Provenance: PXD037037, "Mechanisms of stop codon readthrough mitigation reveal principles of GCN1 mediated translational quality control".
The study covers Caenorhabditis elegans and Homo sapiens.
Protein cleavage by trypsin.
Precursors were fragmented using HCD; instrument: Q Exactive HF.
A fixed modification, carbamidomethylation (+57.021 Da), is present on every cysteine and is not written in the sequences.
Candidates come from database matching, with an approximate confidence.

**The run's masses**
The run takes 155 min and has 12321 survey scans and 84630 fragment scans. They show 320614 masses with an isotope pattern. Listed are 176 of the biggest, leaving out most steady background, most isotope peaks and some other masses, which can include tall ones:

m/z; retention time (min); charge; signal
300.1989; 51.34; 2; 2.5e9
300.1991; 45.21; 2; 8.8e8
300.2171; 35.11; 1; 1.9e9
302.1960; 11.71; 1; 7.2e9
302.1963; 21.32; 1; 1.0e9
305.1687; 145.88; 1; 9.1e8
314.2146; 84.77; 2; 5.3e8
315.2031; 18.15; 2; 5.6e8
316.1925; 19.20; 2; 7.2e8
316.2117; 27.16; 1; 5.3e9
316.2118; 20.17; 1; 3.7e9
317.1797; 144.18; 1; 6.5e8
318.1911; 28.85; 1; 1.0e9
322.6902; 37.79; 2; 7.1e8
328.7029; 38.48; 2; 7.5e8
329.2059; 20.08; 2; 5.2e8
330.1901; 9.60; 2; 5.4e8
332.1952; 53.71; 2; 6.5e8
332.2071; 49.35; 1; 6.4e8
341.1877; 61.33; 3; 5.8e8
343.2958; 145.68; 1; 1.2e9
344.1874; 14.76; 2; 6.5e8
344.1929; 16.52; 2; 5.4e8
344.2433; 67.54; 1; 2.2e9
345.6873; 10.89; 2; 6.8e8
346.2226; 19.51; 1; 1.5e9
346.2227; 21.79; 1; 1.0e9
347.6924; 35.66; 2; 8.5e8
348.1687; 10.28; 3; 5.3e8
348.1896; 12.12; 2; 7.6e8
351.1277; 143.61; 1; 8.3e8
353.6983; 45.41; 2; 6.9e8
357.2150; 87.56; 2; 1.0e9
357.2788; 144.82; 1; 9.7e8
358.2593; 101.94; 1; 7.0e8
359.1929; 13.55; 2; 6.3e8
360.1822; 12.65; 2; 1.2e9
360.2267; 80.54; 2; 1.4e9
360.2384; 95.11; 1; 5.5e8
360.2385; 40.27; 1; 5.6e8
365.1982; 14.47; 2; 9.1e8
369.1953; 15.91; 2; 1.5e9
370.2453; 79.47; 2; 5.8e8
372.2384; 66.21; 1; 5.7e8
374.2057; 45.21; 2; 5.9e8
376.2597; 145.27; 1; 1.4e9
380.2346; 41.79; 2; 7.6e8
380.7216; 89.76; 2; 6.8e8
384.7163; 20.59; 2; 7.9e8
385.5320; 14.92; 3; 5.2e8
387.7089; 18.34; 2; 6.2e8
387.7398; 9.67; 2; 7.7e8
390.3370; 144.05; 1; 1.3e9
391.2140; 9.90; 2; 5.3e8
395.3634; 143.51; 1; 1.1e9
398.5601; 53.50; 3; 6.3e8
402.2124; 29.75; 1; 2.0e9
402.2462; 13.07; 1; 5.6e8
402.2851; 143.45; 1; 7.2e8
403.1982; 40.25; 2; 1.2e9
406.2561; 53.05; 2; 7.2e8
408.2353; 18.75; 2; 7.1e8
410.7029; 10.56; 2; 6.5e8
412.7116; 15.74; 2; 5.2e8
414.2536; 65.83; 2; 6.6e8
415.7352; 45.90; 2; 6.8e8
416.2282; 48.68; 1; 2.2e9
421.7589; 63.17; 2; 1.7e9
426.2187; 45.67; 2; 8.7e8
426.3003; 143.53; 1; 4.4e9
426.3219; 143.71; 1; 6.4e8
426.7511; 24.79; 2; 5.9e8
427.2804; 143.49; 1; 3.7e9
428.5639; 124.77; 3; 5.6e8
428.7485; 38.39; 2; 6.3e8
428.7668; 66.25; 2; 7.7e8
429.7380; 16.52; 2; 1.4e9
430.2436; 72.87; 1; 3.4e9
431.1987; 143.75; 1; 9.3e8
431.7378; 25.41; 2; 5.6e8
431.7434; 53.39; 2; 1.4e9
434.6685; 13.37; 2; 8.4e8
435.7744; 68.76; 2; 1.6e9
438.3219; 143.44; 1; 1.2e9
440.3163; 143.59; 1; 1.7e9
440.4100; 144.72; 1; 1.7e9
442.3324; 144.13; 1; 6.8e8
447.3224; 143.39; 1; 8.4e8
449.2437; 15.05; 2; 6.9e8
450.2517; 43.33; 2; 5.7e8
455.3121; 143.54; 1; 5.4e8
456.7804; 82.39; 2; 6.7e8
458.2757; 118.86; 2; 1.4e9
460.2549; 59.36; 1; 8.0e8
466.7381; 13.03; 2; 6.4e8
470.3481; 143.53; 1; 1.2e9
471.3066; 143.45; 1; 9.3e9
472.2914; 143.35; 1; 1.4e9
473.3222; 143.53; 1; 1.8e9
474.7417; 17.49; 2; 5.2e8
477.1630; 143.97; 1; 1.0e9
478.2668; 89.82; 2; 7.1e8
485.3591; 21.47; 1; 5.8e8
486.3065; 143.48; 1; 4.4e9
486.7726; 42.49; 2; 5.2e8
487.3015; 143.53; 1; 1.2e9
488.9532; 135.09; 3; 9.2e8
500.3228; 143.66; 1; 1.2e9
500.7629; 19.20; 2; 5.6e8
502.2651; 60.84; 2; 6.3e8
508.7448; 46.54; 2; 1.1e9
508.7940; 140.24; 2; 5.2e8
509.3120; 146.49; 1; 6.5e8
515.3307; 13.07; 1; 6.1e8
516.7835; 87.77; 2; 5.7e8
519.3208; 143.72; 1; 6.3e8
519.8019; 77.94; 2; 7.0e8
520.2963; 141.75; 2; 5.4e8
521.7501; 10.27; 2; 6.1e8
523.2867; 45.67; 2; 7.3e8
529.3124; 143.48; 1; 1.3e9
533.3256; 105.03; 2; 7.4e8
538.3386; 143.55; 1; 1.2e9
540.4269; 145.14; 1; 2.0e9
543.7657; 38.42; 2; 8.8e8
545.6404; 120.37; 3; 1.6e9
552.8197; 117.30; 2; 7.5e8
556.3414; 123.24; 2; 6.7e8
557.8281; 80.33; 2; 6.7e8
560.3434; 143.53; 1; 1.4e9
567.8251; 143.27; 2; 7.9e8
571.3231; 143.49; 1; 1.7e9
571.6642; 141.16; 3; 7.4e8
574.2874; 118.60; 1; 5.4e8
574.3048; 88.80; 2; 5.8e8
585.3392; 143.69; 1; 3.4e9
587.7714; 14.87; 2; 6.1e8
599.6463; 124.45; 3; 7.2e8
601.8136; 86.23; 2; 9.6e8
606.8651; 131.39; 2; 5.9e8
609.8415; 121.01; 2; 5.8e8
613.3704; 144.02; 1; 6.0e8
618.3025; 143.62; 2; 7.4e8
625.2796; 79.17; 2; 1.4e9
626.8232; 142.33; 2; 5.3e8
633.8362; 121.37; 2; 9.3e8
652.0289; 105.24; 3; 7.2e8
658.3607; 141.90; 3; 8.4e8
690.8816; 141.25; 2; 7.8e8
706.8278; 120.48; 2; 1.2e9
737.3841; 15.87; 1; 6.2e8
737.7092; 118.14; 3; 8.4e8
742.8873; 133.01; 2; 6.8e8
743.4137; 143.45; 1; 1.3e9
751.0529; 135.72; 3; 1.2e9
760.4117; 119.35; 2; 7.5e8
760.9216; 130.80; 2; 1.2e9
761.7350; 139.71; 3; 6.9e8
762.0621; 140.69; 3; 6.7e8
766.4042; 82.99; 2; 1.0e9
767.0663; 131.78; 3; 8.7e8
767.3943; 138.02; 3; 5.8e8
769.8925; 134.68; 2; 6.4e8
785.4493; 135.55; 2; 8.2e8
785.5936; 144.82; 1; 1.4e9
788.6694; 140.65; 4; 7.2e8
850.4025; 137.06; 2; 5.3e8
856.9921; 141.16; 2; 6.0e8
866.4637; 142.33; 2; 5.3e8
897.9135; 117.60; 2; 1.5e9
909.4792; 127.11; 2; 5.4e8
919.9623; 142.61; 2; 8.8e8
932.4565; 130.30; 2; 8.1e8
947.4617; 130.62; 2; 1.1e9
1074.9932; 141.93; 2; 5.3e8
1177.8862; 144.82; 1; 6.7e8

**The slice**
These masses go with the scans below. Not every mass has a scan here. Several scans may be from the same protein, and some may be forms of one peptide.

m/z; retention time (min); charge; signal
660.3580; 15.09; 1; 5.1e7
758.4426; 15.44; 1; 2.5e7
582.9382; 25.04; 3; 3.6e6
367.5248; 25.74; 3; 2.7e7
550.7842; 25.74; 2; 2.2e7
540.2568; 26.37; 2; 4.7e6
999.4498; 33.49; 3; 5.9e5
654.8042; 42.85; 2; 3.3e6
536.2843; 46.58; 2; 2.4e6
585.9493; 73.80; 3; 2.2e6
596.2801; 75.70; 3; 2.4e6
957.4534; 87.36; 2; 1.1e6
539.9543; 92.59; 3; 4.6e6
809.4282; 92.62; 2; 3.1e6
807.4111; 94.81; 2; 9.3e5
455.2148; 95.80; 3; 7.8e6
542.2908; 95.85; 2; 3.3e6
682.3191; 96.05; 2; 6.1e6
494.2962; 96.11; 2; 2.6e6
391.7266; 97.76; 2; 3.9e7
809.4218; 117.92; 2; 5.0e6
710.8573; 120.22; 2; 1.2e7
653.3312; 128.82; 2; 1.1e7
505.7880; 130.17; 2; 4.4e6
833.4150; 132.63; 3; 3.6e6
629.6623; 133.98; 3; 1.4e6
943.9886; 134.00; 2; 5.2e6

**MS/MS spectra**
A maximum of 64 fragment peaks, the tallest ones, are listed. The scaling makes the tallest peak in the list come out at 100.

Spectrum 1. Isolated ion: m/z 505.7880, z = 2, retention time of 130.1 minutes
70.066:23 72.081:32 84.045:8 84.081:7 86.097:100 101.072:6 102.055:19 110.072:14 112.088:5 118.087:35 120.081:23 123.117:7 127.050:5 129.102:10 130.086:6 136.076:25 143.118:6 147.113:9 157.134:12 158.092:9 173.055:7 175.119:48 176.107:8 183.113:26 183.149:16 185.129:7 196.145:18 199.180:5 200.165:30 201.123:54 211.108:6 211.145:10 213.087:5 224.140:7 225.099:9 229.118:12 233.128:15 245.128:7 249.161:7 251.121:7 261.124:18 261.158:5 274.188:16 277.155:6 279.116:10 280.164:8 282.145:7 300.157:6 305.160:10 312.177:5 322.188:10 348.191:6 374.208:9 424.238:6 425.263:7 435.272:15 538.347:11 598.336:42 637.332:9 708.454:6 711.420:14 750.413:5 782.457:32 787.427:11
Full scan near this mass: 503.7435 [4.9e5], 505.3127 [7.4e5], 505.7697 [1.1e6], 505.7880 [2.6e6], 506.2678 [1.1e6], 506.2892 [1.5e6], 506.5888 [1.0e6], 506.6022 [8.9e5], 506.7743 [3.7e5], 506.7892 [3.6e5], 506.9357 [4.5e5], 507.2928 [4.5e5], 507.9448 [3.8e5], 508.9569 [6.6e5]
Best match: EVALYLFR
Match probability: 99%
Could also be: -
Annotated peaks: imm V (72.081) | imm E-H2O (84.045) | imm L/I (86.097) | a_1 (102.055) | imm R-NH3 (112.088) | imm F (120.081) | imm Y (136.076) | AL-CO internal (157.134) | y_1-NH3 (158.092) | y_1 (175.119) | AL internal (185.129) | a_2 (201.123) | b_2-H2O (211.108) | b_2 (229.118) | LY-CO internal (249.161) | LF internal (261.158) | LY internal (277.155) | b_3-H2O (282.145) | b_3 (300.157) | y_2-NH3 (305.160) | y_2 (322.188) | ALY internal (348.191) | y_3 (435.272) | y_4 (598.336) | y_5 (711.420) | y_6 (782.457)

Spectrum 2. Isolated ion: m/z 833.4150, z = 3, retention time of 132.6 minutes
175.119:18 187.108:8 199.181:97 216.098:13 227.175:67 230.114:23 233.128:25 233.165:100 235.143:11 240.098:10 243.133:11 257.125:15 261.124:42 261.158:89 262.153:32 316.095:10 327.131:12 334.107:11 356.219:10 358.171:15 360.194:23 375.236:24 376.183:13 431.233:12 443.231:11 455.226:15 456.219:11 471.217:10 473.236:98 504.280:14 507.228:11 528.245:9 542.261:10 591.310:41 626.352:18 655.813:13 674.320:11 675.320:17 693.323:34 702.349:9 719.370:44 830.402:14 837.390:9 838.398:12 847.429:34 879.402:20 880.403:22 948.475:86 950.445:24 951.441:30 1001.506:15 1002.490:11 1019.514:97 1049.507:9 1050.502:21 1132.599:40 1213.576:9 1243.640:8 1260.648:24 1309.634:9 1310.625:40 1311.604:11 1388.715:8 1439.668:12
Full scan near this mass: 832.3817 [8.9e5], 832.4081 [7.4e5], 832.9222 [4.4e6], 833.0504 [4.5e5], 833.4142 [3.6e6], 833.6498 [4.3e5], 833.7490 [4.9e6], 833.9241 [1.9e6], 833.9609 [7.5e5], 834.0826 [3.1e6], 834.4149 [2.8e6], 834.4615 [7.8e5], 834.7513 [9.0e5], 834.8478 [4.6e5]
Best match: FIMDSVSQTTQQLATQQSEISR
Match probability: 99%
Could also be: -
Annotated peaks: y_1 (175.119) | SV internal (187.108) | SQ internal (216.098) | QT internal (230.114) | a_2 (233.165) | EI internal (243.133) | QQ internal (257.125) | b_2 (261.158) | y_2 (262.153) | MDS-H2O internal (316.095) | MDS internal (334.107) | TQQ internal (358.171) | y_3 (375.236) | y_4 (504.280) | b_4 (507.228) | y_5 (591.310) | b_6-H2O (675.320) | b_6 (693.323) | y_6-NH3 (702.349) | y_6 (719.370) | y_7-NH3 (830.402) | y_7 (847.429) | y_8 (948.475) | y_9-H2O (1001.506) | y_9-NH3 (1002.490) | y_9 (1019.514) | y_10 (1132.599) | y_11-NH3 (1243.640) | y_11 (1260.648) | y_12 (1388.715)

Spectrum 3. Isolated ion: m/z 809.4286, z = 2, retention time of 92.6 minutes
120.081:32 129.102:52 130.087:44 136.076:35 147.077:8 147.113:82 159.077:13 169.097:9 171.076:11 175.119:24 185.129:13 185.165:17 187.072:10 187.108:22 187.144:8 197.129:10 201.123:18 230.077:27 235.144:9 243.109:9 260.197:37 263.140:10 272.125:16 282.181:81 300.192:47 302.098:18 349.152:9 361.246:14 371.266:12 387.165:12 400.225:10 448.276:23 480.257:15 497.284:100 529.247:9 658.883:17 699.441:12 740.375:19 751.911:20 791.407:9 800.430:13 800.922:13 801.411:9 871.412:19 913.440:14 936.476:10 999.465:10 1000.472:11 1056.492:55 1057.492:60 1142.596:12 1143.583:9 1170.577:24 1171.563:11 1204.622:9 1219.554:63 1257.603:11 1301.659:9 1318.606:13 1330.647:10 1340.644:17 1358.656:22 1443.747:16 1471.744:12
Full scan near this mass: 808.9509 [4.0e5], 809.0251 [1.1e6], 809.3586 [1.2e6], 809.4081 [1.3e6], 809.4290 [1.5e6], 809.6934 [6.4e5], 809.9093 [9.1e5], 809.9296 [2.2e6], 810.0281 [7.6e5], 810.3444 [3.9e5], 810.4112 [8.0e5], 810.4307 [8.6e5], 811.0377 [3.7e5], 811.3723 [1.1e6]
Best match: DADLNRVESGISTIK
Match probability: 99%
Could also be: -
Annotated peaks: y_1-H2O (129.102) | y_1-NH3 (130.087) | y_1 (147.113) | a_2 (159.077) | b_2 (187.072) | y_2 (260.197) | b_3 (302.098) | y_3 (361.246) | y_4 (448.276) | b_10^2+ (529.247) | y_12^2+ (658.883) | y_14^2+ (751.911) | precursor-H2O^2+ (800.430) | precursor-NH3^2+ (800.922) | b_8 (913.440) | b_9 (1000.472) | b_10 (1057.492) | b_11 (1170.577) | b_12 (1257.603) | b_13-H2O (1340.644) | b_13 (1358.656) | a_14 (1443.747) | b_14 (1471.744)
Further peaks fit a co-eluting peptide: VSLVYGQMNEPPGAR, charge 2, m/z 809.41; its peaks: y_1 (175.119) | b_2 (187.108) | b_3 (300.192) | y_5 (497.284) | y_7 (740.375) | y_8 (871.412) | y_9 (999.465) | y_10 (1056.492) | y_11 (1219.554)

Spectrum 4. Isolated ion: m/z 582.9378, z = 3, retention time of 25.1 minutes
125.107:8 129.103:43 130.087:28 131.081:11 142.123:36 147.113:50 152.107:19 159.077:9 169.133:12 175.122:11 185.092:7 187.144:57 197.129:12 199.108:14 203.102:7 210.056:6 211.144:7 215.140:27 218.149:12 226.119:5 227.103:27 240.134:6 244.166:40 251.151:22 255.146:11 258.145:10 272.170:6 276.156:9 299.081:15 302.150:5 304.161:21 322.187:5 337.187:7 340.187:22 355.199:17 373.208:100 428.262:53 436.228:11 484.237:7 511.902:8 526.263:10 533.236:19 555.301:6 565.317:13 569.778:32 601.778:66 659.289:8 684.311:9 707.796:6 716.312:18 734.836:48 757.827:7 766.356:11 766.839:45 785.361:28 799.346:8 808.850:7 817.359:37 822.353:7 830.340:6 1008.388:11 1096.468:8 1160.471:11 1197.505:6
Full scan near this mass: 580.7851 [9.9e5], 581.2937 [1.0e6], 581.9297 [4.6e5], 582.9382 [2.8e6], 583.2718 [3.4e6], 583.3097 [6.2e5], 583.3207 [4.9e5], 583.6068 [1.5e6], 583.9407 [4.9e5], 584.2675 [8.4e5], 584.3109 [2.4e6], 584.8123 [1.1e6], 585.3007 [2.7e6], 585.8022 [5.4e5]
Best match: LTTNDGPRNEM[Oxidation]EPEK
Match probability: 99%
Could also be: -
Annotated peaks: y_1-H2O (129.103) | y_1-NH3 (130.087) | y_1 (147.113) | TT-H2O internal (185.092) | a_2 (187.144) | b_2-H2O (197.129) | EP-CO internal (199.108) | TT internal (203.102) | b_2 (215.140) | EP internal (227.103) | y_2-H2O (258.145) | y_2 (276.156) | y_3-H2O (355.199) | y_3 (373.208) | y_4-H2O (484.237) | y_10-CH4SO^2+ (569.778) | y_10^2+ (601.778) | y_11^2+ (659.289) | y_12-CH4SO^2+ (684.311) | y_12-NH3^2+ (707.796) | y_12^2+ (716.312) | y_13-CH4SO^2+ (734.836) | y_13-H2O^2+ (757.827) | y_13^2+ (766.839) | y_14-CH4SO^2+ (785.361) | y_14-NH3^2+ (808.850) | y_14^2+ (817.359)

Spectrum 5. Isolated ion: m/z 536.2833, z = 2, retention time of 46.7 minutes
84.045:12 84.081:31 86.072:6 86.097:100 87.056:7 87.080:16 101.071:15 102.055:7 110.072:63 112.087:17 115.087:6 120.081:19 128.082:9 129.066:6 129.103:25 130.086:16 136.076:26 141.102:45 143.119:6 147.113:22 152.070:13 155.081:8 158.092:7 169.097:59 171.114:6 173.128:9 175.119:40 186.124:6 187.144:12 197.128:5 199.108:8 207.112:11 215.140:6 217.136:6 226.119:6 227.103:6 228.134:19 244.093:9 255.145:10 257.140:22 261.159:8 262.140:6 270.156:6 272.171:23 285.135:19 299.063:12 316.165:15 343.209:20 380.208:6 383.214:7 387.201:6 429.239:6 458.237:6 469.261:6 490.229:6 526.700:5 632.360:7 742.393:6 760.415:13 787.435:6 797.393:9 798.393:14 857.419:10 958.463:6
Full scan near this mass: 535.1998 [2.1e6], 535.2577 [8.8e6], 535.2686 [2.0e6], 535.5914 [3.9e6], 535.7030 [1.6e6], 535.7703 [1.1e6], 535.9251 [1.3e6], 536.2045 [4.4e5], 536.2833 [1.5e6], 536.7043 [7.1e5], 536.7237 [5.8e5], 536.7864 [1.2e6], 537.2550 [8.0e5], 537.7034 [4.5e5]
Best match: HFLAINNDK
Match probability: 99%
Could also be: -
Annotated peaks: imm K-NH3 (84.081) | imm L/I (86.097) | imm N (87.056) | imm H (110.072) | imm F (120.081) | y_1-H2O (129.103) | y_1-NH3 (130.086) | y_1 (147.113) | a_2 (257.140) | y_2 (262.140) | b_2 (285.135) | b_3-H2O (380.208) | b_4 (469.261) | y_4 (490.229) | y_7 (787.435)

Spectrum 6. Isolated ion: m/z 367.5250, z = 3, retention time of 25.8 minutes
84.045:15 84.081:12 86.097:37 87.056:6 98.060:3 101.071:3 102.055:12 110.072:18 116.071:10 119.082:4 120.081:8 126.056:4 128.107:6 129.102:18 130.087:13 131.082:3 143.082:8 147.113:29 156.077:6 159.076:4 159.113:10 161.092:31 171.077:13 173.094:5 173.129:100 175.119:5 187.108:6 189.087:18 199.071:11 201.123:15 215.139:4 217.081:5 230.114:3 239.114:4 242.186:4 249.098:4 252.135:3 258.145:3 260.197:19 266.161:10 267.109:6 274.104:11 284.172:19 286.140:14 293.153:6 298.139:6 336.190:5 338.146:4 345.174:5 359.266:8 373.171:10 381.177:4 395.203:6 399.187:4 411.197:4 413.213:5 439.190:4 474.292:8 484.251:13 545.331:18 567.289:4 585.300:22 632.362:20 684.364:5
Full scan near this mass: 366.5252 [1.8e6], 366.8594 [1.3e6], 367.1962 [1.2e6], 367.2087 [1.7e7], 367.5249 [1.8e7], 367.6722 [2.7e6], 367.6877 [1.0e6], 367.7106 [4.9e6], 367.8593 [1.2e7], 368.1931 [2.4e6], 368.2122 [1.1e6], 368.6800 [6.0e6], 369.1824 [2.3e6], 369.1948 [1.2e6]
Best match: SIESVTAEHK
Match probability: 99%
Could also be: -
Annotated peaks: imm E-H2O (84.045) | imm K-NH3 (84.081) | imm L/I (86.097) | imm E (102.055) | imm H (110.072) | y_1-H2O (129.102) | y_1-NH3 (130.087) | y_1 (147.113) | SV-CO internal (159.113) | TA internal (173.094) | a_2 (173.129) | SV internal (187.108) | ES-CO internal (189.087) | ES-H2O internal (199.071) | b_2 (201.123) | ES internal (217.081) | EH-CO internal (239.114) | EH-H2O internal (249.098) | y_2-H2O (266.161) | EH internal (267.109) | y_2 (284.172) | y_5^2+ (293.153) | AEH internal (338.146) | y_3-H2O (395.203) | b_4-H2O (399.187) | y_3 (413.213) | TAEH internal (439.190) | y_4 (484.251) | y_5-H2O (567.289) | y_5 (585.300) | y_6 (684.364)

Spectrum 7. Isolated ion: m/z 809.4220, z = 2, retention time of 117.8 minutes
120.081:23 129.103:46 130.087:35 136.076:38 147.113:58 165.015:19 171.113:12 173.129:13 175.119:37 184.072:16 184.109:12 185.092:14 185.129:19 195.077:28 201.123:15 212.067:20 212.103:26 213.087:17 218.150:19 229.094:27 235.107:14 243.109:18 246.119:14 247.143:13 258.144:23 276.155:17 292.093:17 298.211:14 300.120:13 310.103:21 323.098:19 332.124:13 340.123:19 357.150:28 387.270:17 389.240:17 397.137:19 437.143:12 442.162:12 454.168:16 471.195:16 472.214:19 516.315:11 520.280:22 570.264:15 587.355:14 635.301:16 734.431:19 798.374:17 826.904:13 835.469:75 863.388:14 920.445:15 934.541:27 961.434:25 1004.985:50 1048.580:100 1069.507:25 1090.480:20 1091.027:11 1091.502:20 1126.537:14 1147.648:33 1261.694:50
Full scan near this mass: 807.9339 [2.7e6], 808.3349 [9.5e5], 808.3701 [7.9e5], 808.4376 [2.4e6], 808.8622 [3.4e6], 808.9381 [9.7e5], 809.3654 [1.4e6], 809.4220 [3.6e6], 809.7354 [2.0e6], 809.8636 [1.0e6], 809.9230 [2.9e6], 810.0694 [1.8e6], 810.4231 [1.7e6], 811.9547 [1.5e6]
Best match: NNQNVNVTFAEIVR
Match probability: 99%
Could also be: -
Annotated peaks: imm F (120.081) | y_1 (175.119) | b_2-NH3 (212.067) | b_2 (229.094) | b_3-NH3 (340.123) | b_3 (357.150) | y_3 (387.270) | b_4-NH3 (454.168) | b_4 (471.195) | y_4 (516.315) | b_5 (570.264) | y_5 (587.355) | y_7 (835.469) | y_8 (934.541) | y_9 (1048.580) | y_10 (1147.648) | y_11 (1261.694)

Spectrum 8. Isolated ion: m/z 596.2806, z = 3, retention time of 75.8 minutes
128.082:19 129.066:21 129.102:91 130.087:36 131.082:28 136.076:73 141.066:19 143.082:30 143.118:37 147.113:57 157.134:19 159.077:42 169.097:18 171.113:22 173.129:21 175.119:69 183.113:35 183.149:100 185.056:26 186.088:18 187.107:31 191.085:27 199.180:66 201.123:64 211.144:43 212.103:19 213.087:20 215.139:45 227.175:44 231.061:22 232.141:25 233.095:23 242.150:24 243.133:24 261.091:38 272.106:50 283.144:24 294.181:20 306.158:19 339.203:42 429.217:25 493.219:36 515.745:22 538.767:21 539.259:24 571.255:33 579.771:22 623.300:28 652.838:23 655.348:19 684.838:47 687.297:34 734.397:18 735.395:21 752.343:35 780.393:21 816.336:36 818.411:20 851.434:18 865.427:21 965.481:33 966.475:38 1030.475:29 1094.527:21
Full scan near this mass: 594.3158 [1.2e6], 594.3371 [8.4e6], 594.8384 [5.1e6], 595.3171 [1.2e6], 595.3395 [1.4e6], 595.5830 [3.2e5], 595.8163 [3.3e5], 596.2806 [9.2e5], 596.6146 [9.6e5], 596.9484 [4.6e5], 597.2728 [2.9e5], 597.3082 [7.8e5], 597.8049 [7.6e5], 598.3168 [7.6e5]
Best match: ASMEPIQTLEGHGGM[Oxidation]GR
Match probability: 99%
Could also be: -
Annotated peaks: a_2 (131.082) | b_2-H2O (141.066) | b_2 (159.077) | y_1 (175.119) | y_2 (232.141) | b_3-H2O (272.106) | PIQ internal (339.203) | y_5 (493.219) | y_10^2+ (515.745) | y_11-NH3^2+ (571.255) | y_11^2+ (579.771) | y_7-CH4SO (623.300) | y_13-CH4SO^2+ (652.838) | y_13^2+ (684.838) | y_7 (687.297) | y_8-CH4SO (752.343) | y_8 (816.336) | y_9-CH4SO (865.427) | y_10-CH4SO (966.475) | y_10 (1030.475)

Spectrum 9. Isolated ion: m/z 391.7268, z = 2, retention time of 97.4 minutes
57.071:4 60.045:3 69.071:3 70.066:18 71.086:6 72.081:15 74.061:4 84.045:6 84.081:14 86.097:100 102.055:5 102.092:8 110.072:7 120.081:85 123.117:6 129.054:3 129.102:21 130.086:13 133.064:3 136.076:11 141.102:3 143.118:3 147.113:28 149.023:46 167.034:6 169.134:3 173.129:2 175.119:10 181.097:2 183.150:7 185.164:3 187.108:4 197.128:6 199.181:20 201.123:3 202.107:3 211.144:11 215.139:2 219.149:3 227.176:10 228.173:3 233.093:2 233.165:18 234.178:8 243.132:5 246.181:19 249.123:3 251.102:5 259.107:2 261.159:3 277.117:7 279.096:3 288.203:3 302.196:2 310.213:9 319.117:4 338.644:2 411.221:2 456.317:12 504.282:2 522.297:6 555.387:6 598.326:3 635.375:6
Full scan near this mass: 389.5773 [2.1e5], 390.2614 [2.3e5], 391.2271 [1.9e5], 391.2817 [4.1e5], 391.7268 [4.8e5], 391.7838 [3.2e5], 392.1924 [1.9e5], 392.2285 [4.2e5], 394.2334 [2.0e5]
Best match: unassigned

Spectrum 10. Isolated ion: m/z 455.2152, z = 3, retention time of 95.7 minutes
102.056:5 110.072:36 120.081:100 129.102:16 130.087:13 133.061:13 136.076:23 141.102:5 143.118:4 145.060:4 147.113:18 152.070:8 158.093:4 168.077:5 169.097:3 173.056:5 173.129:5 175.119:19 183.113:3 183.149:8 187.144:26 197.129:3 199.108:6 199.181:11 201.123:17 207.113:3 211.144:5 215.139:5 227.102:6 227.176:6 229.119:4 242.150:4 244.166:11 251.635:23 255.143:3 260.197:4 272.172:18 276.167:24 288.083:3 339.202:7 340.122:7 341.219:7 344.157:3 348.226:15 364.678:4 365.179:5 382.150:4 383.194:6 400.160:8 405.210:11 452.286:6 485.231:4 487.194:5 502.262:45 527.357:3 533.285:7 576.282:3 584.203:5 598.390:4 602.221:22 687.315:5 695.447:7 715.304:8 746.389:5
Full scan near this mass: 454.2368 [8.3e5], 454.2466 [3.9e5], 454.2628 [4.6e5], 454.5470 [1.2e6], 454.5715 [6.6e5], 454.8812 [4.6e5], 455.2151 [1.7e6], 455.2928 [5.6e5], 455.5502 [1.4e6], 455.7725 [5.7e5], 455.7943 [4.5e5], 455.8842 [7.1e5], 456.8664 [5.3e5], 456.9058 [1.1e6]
Best match: DFHSDLFPETR
Match probability: 99%
Could also be: -
Annotated peaks: imm E (102.056) | imm H (110.072) | imm F (120.081) | y_1-NH3 (158.093) | y_1 (175.119) | PE-CO internal (199.108) | DL-CO internal (201.123) | PE internal (227.102) | DL internal (229.119) | y_4^2+ (251.635) | y_2 (276.167) | b_3-H2O (382.150) | b_3 (400.160) | y_3 (405.210) | y_4-NH3 (485.231) | b_4 (487.194) | y_4 (502.262) | b_5 (602.221) | a_6 (687.315) | b_6 (715.304)

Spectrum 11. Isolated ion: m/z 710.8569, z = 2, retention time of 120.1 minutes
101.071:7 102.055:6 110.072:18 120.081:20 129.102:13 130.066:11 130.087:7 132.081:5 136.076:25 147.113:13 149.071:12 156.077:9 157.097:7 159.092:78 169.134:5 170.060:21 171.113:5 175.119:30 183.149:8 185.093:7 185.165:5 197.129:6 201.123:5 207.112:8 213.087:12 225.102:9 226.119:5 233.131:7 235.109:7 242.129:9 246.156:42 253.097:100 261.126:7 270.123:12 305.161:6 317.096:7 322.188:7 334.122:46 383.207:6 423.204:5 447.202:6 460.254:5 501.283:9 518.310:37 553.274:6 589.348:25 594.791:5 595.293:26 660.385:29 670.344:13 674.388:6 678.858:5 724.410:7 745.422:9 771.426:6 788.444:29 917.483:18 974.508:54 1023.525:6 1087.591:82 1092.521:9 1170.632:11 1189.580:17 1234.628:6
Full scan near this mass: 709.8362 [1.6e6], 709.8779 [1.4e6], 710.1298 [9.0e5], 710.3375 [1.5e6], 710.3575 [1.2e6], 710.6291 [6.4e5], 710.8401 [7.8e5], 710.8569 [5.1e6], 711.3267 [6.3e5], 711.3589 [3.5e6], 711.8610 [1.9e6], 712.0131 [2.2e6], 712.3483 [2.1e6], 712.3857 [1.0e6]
Best match: WM[Oxidation]LGEQAAPVFR
Match probability: 99%
Could also be: -
Annotated peaks: imm Q (101.071) | imm E (102.055) | imm F (120.081) | imm W (159.092) | PV-CO internal (169.134) | LG internal (171.113) | y_1 (175.119) | PV internal (197.129) | M[Oxidation]L-CO internal (233.131) | M[Oxidation]L internal (261.126) | b_2-CH4SO (270.123) | y_2-NH3 (305.161) | y_2 (322.188) | b_2 (334.122) | b_3-CH4SO (383.207) | b_3 (447.202) | y_4-NH3 (501.283) | y_4 (518.310) | y_5 (589.348) | y_6 (660.385) | precursor-CH4SO^2+ (678.858) | y_7 (788.444) | y_8 (917.483) | y_9 (974.508) | y_10 (1087.591) | y_11-CH4SO (1170.632) | y_11 (1234.628)

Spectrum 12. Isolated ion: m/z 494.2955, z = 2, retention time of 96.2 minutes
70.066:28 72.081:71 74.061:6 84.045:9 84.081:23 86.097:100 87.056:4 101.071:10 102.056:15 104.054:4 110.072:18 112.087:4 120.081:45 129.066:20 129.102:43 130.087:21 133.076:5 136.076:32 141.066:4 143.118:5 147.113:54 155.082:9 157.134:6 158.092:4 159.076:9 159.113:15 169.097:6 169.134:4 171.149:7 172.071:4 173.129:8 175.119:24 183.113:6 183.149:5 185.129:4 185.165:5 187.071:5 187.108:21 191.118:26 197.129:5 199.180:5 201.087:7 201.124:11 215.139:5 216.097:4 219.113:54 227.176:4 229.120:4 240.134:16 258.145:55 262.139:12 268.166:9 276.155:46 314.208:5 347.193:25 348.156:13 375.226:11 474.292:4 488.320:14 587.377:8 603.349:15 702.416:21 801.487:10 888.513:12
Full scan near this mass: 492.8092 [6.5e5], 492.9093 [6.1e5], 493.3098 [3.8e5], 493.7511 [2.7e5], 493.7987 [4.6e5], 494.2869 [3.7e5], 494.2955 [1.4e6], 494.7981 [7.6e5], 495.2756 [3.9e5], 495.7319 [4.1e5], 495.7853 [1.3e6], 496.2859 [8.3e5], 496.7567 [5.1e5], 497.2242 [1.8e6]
Best match: AGASLLVLDK at M+1
Match probability: 85%
Could also be: anything else 15%
Annotated peaks: imm V (72.081) | imm K-NH3 (84.081) | imm L/I (86.097) | a_2 (101.071) | b_2 (129.066) | y_1-H2O (129.102) | y_1-NH3 (130.087) | y_1 (147.113) | GAS internal (216.097) | y_2 (262.139) | SLL internal (314.208) | y_3 (375.226) | y_4 (474.292) | y_5 (587.377)

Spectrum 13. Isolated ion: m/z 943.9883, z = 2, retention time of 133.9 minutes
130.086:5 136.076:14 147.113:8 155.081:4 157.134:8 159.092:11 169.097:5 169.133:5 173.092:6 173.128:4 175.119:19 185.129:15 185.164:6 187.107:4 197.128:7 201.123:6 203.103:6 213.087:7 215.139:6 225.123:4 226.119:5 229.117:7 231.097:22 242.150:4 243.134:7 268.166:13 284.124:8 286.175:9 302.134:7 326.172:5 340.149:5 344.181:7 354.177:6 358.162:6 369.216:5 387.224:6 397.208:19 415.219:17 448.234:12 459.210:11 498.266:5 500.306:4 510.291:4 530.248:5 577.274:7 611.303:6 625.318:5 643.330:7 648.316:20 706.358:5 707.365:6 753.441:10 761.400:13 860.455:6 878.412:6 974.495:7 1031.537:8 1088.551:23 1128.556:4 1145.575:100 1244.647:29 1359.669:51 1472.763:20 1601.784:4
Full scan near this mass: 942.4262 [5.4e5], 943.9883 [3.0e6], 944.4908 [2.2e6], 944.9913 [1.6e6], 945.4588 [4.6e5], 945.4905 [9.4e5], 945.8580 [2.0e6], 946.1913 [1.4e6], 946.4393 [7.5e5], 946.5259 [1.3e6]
Best match: LATEIDVGGGNVIAECLR
Match probability: 99%
Could also be: -
Annotated peaks: AT-H2O internal (155.081) | a_2 (157.134) | AT internal (173.092) | y_1 (175.119) | b_2 (185.129) | ID-CO internal (201.123) | TE-CO internal (203.103) | TE-H2O internal (213.087) | EI-CO internal (215.139) | EI-H2O internal (225.123) | ID internal (229.117) | TE internal (231.097) | EI internal (243.134) | b_3-H2O (268.166) | ATE-H2O internal (284.124) | b_3 (286.175) | ATE internal (302.134) | TEI-H2O internal (326.172) | EID-H2O internal (340.149) | TEI internal (344.181) | EID internal (358.162) | a_4 (387.224) | b_4-H2O (397.208) | b_4 (415.219) | y_3 (448.234) | TEID internal (459.210) | b_5-H2O (510.291) | y_4 (577.274) | b_6-H2O (625.318) | b_6 (643.330) | y_5 (648.316) | y_6 (761.400) | y_7 (860.455) | y_8 (974.495) | y_9 (1031.537) | y_10 (1088.551) | y_11-NH3 (1128.556) | y_11 (1145.575) | y_12 (1244.647) | y_13 (1359.669) | y_14 (1472.763) | y_15 (1601.784)

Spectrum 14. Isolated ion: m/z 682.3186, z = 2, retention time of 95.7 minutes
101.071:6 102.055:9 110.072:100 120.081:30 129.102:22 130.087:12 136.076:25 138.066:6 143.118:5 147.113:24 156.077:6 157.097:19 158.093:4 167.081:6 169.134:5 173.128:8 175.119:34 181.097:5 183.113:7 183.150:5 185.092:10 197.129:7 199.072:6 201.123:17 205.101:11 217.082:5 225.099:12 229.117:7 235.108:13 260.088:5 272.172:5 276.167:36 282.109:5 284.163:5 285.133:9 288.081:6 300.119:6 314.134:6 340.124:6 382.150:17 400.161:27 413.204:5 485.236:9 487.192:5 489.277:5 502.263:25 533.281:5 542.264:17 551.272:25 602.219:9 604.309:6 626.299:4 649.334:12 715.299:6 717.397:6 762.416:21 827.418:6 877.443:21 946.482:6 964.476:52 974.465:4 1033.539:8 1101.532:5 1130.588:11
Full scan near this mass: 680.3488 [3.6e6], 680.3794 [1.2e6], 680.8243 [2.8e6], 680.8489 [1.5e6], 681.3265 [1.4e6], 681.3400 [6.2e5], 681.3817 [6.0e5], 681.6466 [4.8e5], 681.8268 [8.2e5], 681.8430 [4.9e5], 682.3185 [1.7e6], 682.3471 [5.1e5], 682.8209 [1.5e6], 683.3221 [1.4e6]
The same neutral mass as scan 10, at another charge and at about the same time. Shared peaks include scan 10's b_3, b_4, b_5, b_6, y_1, y_2 and y_4.
Best match: DFHSDLFPETR
Match probability: 99%
Could also be: -
Annotated peaks: imm E (102.055) | imm H (110.072) | imm F (120.081) | y_1-NH3 (158.093) | y_1 (175.119) | DL-CO internal (201.123) | HS internal (225.099) | DL internal (229.117) | a_2 (235.108) | y_2 (276.167) | FH internal (285.133) | HSD internal (340.124) | b_3-H2O (382.150) | b_3 (400.161) | y_4-NH3 (485.236) | b_4 (487.192) | y_4 (502.263) | y_9-H2O^2+ (542.264) | y_9^2+ (551.272) | b_5 (602.219) | y_5 (649.334) | b_6 (715.299) | y_6 (762.416) | y_7 (877.443) | y_8 (964.476) | y_9 (1101.532)

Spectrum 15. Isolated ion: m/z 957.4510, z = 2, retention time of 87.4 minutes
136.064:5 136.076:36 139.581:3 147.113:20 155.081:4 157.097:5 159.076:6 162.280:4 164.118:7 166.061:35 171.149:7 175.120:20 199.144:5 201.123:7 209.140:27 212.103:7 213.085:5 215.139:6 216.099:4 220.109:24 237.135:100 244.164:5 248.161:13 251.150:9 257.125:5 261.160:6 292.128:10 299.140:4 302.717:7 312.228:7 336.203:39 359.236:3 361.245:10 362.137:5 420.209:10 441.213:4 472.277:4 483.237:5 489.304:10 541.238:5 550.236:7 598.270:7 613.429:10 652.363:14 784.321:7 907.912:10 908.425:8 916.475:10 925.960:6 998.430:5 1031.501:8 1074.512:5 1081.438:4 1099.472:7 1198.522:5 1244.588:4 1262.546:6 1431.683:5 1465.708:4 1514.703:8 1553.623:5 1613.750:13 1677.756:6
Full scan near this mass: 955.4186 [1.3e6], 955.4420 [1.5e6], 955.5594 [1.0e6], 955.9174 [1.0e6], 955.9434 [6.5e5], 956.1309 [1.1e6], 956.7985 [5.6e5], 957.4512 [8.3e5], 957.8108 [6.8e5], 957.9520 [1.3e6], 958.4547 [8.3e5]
Best match: VHVM[Oxidation]DGEVDTYYQLTK
Match probability: 99%
Could also be: -
Annotated peaks: imm Y (136.076) | y_1 (147.113) | a_2 (209.140) | LT internal (215.139) | b_2 (237.135) | y_2 (248.161) | YQ internal (292.128) | b_3 (336.203) | y_3 (361.245) | VM[Oxidation]D internal (362.137) | y_4-NH3 (472.277) | b_4 (483.237) | y_4 (489.304) | b_10-H2O^2+ (541.238) | b_10^2+ (550.236) | b_5 (598.270) | y_5 (652.363) | b_7 (784.321) | y_15^2+ (907.912) | y_7 (916.475) | b_9 (998.430) | y_8 (1031.501) | b_10 (1099.472) | b_11 (1262.546) | y_12 (1431.683) | y_13-CH4SO (1514.703) | y_14 (1677.756)

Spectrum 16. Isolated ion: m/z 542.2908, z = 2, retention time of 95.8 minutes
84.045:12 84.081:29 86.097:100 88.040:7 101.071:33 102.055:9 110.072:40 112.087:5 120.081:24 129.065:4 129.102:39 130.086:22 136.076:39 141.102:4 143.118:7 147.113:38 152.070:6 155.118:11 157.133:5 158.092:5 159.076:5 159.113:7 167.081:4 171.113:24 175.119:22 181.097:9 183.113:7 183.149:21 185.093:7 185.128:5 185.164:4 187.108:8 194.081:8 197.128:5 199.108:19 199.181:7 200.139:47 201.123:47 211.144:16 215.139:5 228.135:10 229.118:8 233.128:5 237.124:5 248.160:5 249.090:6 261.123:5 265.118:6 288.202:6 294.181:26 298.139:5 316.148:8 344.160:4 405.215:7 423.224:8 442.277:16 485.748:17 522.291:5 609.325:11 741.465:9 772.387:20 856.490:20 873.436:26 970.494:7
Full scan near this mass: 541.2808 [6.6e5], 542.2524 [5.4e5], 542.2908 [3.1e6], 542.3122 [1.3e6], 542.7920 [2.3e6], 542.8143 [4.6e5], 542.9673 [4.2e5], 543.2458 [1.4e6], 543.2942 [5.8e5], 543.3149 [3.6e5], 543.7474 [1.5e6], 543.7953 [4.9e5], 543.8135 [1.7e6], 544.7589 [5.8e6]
Best match: LPTYSVEFK
Match probability: 99%
Could also be: -
Annotated peaks: imm E-H2O (84.045) | imm K-NH3 (84.081) | imm L/I (86.097) | imm E (102.055) | imm F (120.081) | y_1-H2O (129.102) | y_1-NH3 (130.086) | imm Y (136.076) | y_1 (147.113) | SV-CO internal (159.113) | PT-CO internal (171.113) | PT-H2O internal (181.097) | a_2 (183.149) | SV internal (187.108) | PT internal (199.108) | VE-CO internal (201.123) | b_2 (211.144) | VE internal (229.118) | TY-CO internal (237.124) | TY internal (265.118) | y_2 (294.181) | SVE-H2O internal (298.139) | SVE internal (316.148) | y_3-H2O (405.215) | y_3 (423.224) | y_8^2+ (485.748) | y_4 (522.291) | y_5 (609.325) | y_6 (772.387) | y_7 (873.436) | y_8 (970.494)

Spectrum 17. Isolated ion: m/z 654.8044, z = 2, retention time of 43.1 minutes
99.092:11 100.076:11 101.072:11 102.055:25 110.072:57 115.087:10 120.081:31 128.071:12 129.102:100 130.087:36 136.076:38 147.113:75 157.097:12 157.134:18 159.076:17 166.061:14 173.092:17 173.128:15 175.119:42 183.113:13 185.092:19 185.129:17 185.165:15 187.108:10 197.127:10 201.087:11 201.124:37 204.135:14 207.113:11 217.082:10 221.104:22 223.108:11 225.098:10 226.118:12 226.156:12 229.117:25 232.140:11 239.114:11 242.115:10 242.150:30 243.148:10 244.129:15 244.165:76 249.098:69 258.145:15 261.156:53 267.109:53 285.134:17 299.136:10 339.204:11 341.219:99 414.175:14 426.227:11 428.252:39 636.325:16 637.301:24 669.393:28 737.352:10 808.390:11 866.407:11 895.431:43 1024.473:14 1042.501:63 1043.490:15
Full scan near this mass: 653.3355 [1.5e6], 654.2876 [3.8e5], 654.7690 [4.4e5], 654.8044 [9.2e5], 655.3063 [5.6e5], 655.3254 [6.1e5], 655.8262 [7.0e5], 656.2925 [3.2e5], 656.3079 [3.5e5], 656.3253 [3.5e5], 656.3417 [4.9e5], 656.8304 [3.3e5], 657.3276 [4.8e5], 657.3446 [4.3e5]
Best match: EHFSNNELYR
Match probability: 90%
Could also be: -
Annotated peaks: a_1 (102.055) | imm H (110.072) | imm F (120.081) | imm Y (136.076) | y_1 (175.119) | a_2 (239.114) | b_2-H2O (249.098) | b_2 (267.109) | b_3 (414.175) | y_6 (808.390) | y_7 (895.431) | y_8-H2O (1024.473) | y_8 (1042.501)

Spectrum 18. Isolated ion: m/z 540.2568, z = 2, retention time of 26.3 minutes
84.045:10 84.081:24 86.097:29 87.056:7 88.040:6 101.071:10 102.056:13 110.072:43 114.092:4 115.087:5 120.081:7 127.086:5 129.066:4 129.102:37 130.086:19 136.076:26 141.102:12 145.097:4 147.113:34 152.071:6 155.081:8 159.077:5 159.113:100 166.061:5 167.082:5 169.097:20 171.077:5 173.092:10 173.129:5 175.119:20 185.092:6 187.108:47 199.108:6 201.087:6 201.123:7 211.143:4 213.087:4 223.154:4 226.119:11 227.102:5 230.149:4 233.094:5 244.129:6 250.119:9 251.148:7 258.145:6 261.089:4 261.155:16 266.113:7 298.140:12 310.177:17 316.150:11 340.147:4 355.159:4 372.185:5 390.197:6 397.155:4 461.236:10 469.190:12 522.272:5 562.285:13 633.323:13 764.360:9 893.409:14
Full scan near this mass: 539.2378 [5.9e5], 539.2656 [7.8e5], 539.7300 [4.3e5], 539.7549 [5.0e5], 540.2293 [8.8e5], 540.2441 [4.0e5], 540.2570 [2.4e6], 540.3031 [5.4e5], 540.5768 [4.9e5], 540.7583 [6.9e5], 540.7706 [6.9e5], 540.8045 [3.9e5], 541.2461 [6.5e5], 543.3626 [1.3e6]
Best match: SVEMATAENK
Match probability: 99%
Could also be: -
Annotated peaks: imm E-H2O (84.045) | imm K-NH3 (84.081) | imm N (87.056) | imm E (102.056) | y_1-H2O (129.102) | y_1-NH3 (130.086) | AT-CO internal (145.097) | y_1 (147.113) | AT-H2O internal (155.081) | a_2 (159.113) | b_2-H2O (169.097) | AT internal (173.092) | b_2 (187.108) | AE internal (201.087) | EM-CO internal (233.094) | y_2-NH3 (244.129) | EM internal (261.089) | y_2 (261.155) | b_3-H2O (298.140) | b_3 (316.150) | y_3-H2O (372.185) | y_3 (390.197) | y_4 (461.236) | y_5 (562.285) | y_6 (633.323) | y_7 (764.360) | y_8 (893.409)

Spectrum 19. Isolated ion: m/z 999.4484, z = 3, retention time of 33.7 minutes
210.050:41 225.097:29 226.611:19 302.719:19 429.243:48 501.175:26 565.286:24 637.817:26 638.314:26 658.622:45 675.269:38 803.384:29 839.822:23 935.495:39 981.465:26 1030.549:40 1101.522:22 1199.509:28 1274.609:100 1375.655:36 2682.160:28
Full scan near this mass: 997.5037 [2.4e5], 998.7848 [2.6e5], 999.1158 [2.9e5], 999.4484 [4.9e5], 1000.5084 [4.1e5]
Best match: HSEM[Oxidation]PSSSSTTNSAAQTPSTSVTHSTTEK at M+2
Match probability: 85%
Could also be: anything else 15%
Annotated peaks: b_2 (225.097) | b_4 (501.175) | y_5 (565.286) | y_12^2+ (637.817) | y_12^2+ isotope (638.314) | b_13^2+ (675.269) | y_7 (803.384) | y_12 (1274.609) | y_13 (1375.655)

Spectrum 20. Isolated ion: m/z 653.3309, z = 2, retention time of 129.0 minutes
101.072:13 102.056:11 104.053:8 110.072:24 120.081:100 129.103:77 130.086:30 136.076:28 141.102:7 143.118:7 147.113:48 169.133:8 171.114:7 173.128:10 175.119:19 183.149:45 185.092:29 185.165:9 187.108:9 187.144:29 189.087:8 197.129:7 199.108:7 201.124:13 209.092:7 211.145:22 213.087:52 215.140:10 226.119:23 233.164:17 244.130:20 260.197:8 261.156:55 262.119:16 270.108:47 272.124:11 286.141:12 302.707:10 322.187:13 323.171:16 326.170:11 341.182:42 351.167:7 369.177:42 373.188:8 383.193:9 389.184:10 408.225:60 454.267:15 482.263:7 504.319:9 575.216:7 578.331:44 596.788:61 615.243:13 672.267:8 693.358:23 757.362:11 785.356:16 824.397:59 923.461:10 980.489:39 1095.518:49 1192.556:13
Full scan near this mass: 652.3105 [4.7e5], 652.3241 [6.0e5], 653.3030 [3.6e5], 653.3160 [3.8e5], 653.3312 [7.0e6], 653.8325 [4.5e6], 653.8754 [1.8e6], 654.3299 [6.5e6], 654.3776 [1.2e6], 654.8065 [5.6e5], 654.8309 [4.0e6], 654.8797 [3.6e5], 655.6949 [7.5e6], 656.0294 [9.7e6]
Best match: LPDGVMDGIFNK
Match probability: 99%
Could also be: -
Annotated peaks: imm M (104.053) | imm F (120.081) | y_1-H2O (129.103) | y_1-NH3 (130.086) | GI-CO internal (143.118) | y_1 (147.113) | GI internal (171.114) | a_2 (183.149) | PD-CO internal (185.092) | b_2 (211.145) | PD internal (213.087) | y_2-NH3 (244.130) | y_2 (261.156) | FN internal (262.119) | PDG internal (270.108) | DGV internal (272.124) | DGI internal (286.141) | b_3 (326.170) | PDGV internal (369.177) | b_4 (383.193) | y_3 (408.225) | a_5 (454.267) | b_5 (482.263) | y_5 (578.331) | y_11^2+ (596.788) | PDGVMD internal (615.243) | y_6 (693.358) | b_8 (785.356) | y_7 (824.397) | y_8 (923.461) | y_9 (980.489) | y_10 (1095.518)

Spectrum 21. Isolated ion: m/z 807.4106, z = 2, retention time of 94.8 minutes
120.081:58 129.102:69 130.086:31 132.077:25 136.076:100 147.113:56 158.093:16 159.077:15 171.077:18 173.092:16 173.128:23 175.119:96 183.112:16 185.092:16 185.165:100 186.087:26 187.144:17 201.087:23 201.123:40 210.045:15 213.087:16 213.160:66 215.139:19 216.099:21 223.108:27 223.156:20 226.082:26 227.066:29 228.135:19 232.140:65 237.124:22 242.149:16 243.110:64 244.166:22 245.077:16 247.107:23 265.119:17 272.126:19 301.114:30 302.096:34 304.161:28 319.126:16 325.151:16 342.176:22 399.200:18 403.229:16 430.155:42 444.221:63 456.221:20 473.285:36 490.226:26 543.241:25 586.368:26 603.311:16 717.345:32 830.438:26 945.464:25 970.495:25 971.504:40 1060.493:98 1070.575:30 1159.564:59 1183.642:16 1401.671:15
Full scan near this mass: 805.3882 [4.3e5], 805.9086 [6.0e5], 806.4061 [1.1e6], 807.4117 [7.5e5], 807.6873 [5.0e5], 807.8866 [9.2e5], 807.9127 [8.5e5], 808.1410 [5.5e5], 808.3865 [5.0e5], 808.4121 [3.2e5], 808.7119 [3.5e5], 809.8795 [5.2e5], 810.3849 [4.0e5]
Best match: LVNQVDDINLGEER
Match probability: 99%
Could also be: -
Annotated peaks: y_1-NH3 (158.093) | y_1 (175.119) | a_2 (185.165) | b_2 (213.160) | y_2 (304.161) | VNQ internal (342.176) | y_4 (490.226) | y_5 (603.311) | y_7 (830.438) | y_8 (945.464) | y_9 (1060.493) | y_10 (1159.564) | y_12 (1401.671)

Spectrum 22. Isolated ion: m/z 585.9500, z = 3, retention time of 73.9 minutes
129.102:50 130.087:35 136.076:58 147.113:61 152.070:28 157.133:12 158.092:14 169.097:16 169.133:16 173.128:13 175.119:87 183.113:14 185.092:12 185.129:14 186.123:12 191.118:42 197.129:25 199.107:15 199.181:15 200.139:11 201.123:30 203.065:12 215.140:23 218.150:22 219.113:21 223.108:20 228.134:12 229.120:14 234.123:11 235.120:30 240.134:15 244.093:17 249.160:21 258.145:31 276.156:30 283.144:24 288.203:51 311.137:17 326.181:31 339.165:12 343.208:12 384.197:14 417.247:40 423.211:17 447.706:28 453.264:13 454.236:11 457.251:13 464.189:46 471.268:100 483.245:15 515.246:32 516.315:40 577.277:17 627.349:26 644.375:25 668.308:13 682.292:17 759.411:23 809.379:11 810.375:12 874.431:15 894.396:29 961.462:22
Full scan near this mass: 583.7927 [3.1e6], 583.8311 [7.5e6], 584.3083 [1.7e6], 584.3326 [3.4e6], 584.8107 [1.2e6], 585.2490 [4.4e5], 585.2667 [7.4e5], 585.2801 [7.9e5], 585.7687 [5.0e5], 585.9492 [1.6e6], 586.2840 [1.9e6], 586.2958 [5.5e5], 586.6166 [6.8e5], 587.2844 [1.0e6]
Best match: FAPHNDISDDQVEIR
Match probability: 99%
Could also be: -
Annotated peaks: y_1-NH3 (158.092) | y_1 (175.119) | a_2 (191.118) | b_2 (219.113) | y_2 (288.203) | y_3 (417.247) | PHND internal (464.189) | y_4 (516.315) | PHNDI internal (577.277) | y_5-NH3 (627.349) | y_5 (644.375) | b_6 (682.292) | y_6 (759.411) | y_7 (874.431) | y_8 (961.462)

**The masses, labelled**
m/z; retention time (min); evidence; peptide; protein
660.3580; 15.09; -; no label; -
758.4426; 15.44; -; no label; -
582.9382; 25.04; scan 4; LTTNDGPRNEM[Oxidation]EPEK; pod-1
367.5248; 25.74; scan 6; SIESVTAEHK; ccg-1
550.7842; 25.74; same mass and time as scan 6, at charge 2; SIESVTAEHK; ccg-1
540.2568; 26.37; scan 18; SVEMATAENK; ccg-1
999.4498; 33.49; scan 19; HSEM[Oxidation]PSSSSTTNSAAQTPSTSVTHSTTEK at M+2; pod-1
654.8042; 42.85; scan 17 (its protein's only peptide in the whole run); EHFSNNELYR; Conserved plasma membrane protein (Q20713) (rests on one peptide)
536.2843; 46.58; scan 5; HFLAINNDK; Enoyl reductase (ER) domain-containing protein (Q23624)
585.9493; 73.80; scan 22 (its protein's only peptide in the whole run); FAPHNDISDDQVEIR; imp-1 (rests on one peptide)
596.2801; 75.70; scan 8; ASMEPIQTLEGHGGM[Oxidation]GR; pod-1
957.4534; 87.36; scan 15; VHVM[Oxidation]DGEVDTYYQLTK; pod-1
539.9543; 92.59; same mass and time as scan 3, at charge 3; DADLNRVESGISTIK; prx-14
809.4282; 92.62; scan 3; DADLNRVESGISTIK; prx-14
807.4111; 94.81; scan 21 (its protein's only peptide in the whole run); LVNQVDDINLGEER; cdc-14 (rests on one peptide)
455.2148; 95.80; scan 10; DFHSDLFPETR; pod-1
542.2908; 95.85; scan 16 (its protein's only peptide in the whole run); LPTYSVEFK; thum-1 (rests on one peptide)
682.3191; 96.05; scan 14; DFHSDLFPETR; pod-1
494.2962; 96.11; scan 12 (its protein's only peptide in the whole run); AGASLLVLDK at M+1; imp-1 (rests on one peptide)
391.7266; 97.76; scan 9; no label; -
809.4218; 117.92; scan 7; NNQNVNVTFAEIVR; rap-2
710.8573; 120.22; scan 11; WM[Oxidation]LGEQAAPVFR; pod-1
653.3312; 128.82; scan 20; LPDGVMDGIFNK; pod-1
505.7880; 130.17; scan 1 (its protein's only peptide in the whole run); EVALYLFR; glna-1 (rests on one peptide)
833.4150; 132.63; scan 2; FIMDSVSQTTQQLATQQSEISR; prx-14
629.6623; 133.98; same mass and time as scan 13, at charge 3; LATEIDVGGGNVIAECLR; pod-1
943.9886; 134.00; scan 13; LATEIDVGGGNVIAECLR; pod-1

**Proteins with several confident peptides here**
- Scans 2 and 3: 2 peptides of Peroxisomal membrane protein PEX14 (prx-14, Q93930). These scans cover residues 143-164 and 173-187 of its 258 residues.
- Scans 4, 8, 10, 11, 13, 14, 15, 19 and 20: 8 peptides of Coronin-7 (pod-1, K8ESK9). These scans cover residues 162-179, 246-262, 366-381, 398-408, 661-672, 702-716, 973-984 and 1005-1033 of its 1136 residues.
- Scans 6 and 18: 2 peptides of Conserved Cysteine/Glycine domain protein (ccg-1, Q9NA39). These scans cover residues 68-77 and 127-136 of its 294 residues.
- Scans 12 and 22: 2 peptides of IntraMembrane Protease (IMPAS) family (imp-1, Q564X0). These scans cover residues 154-163 and 207-221 of its 662 residues.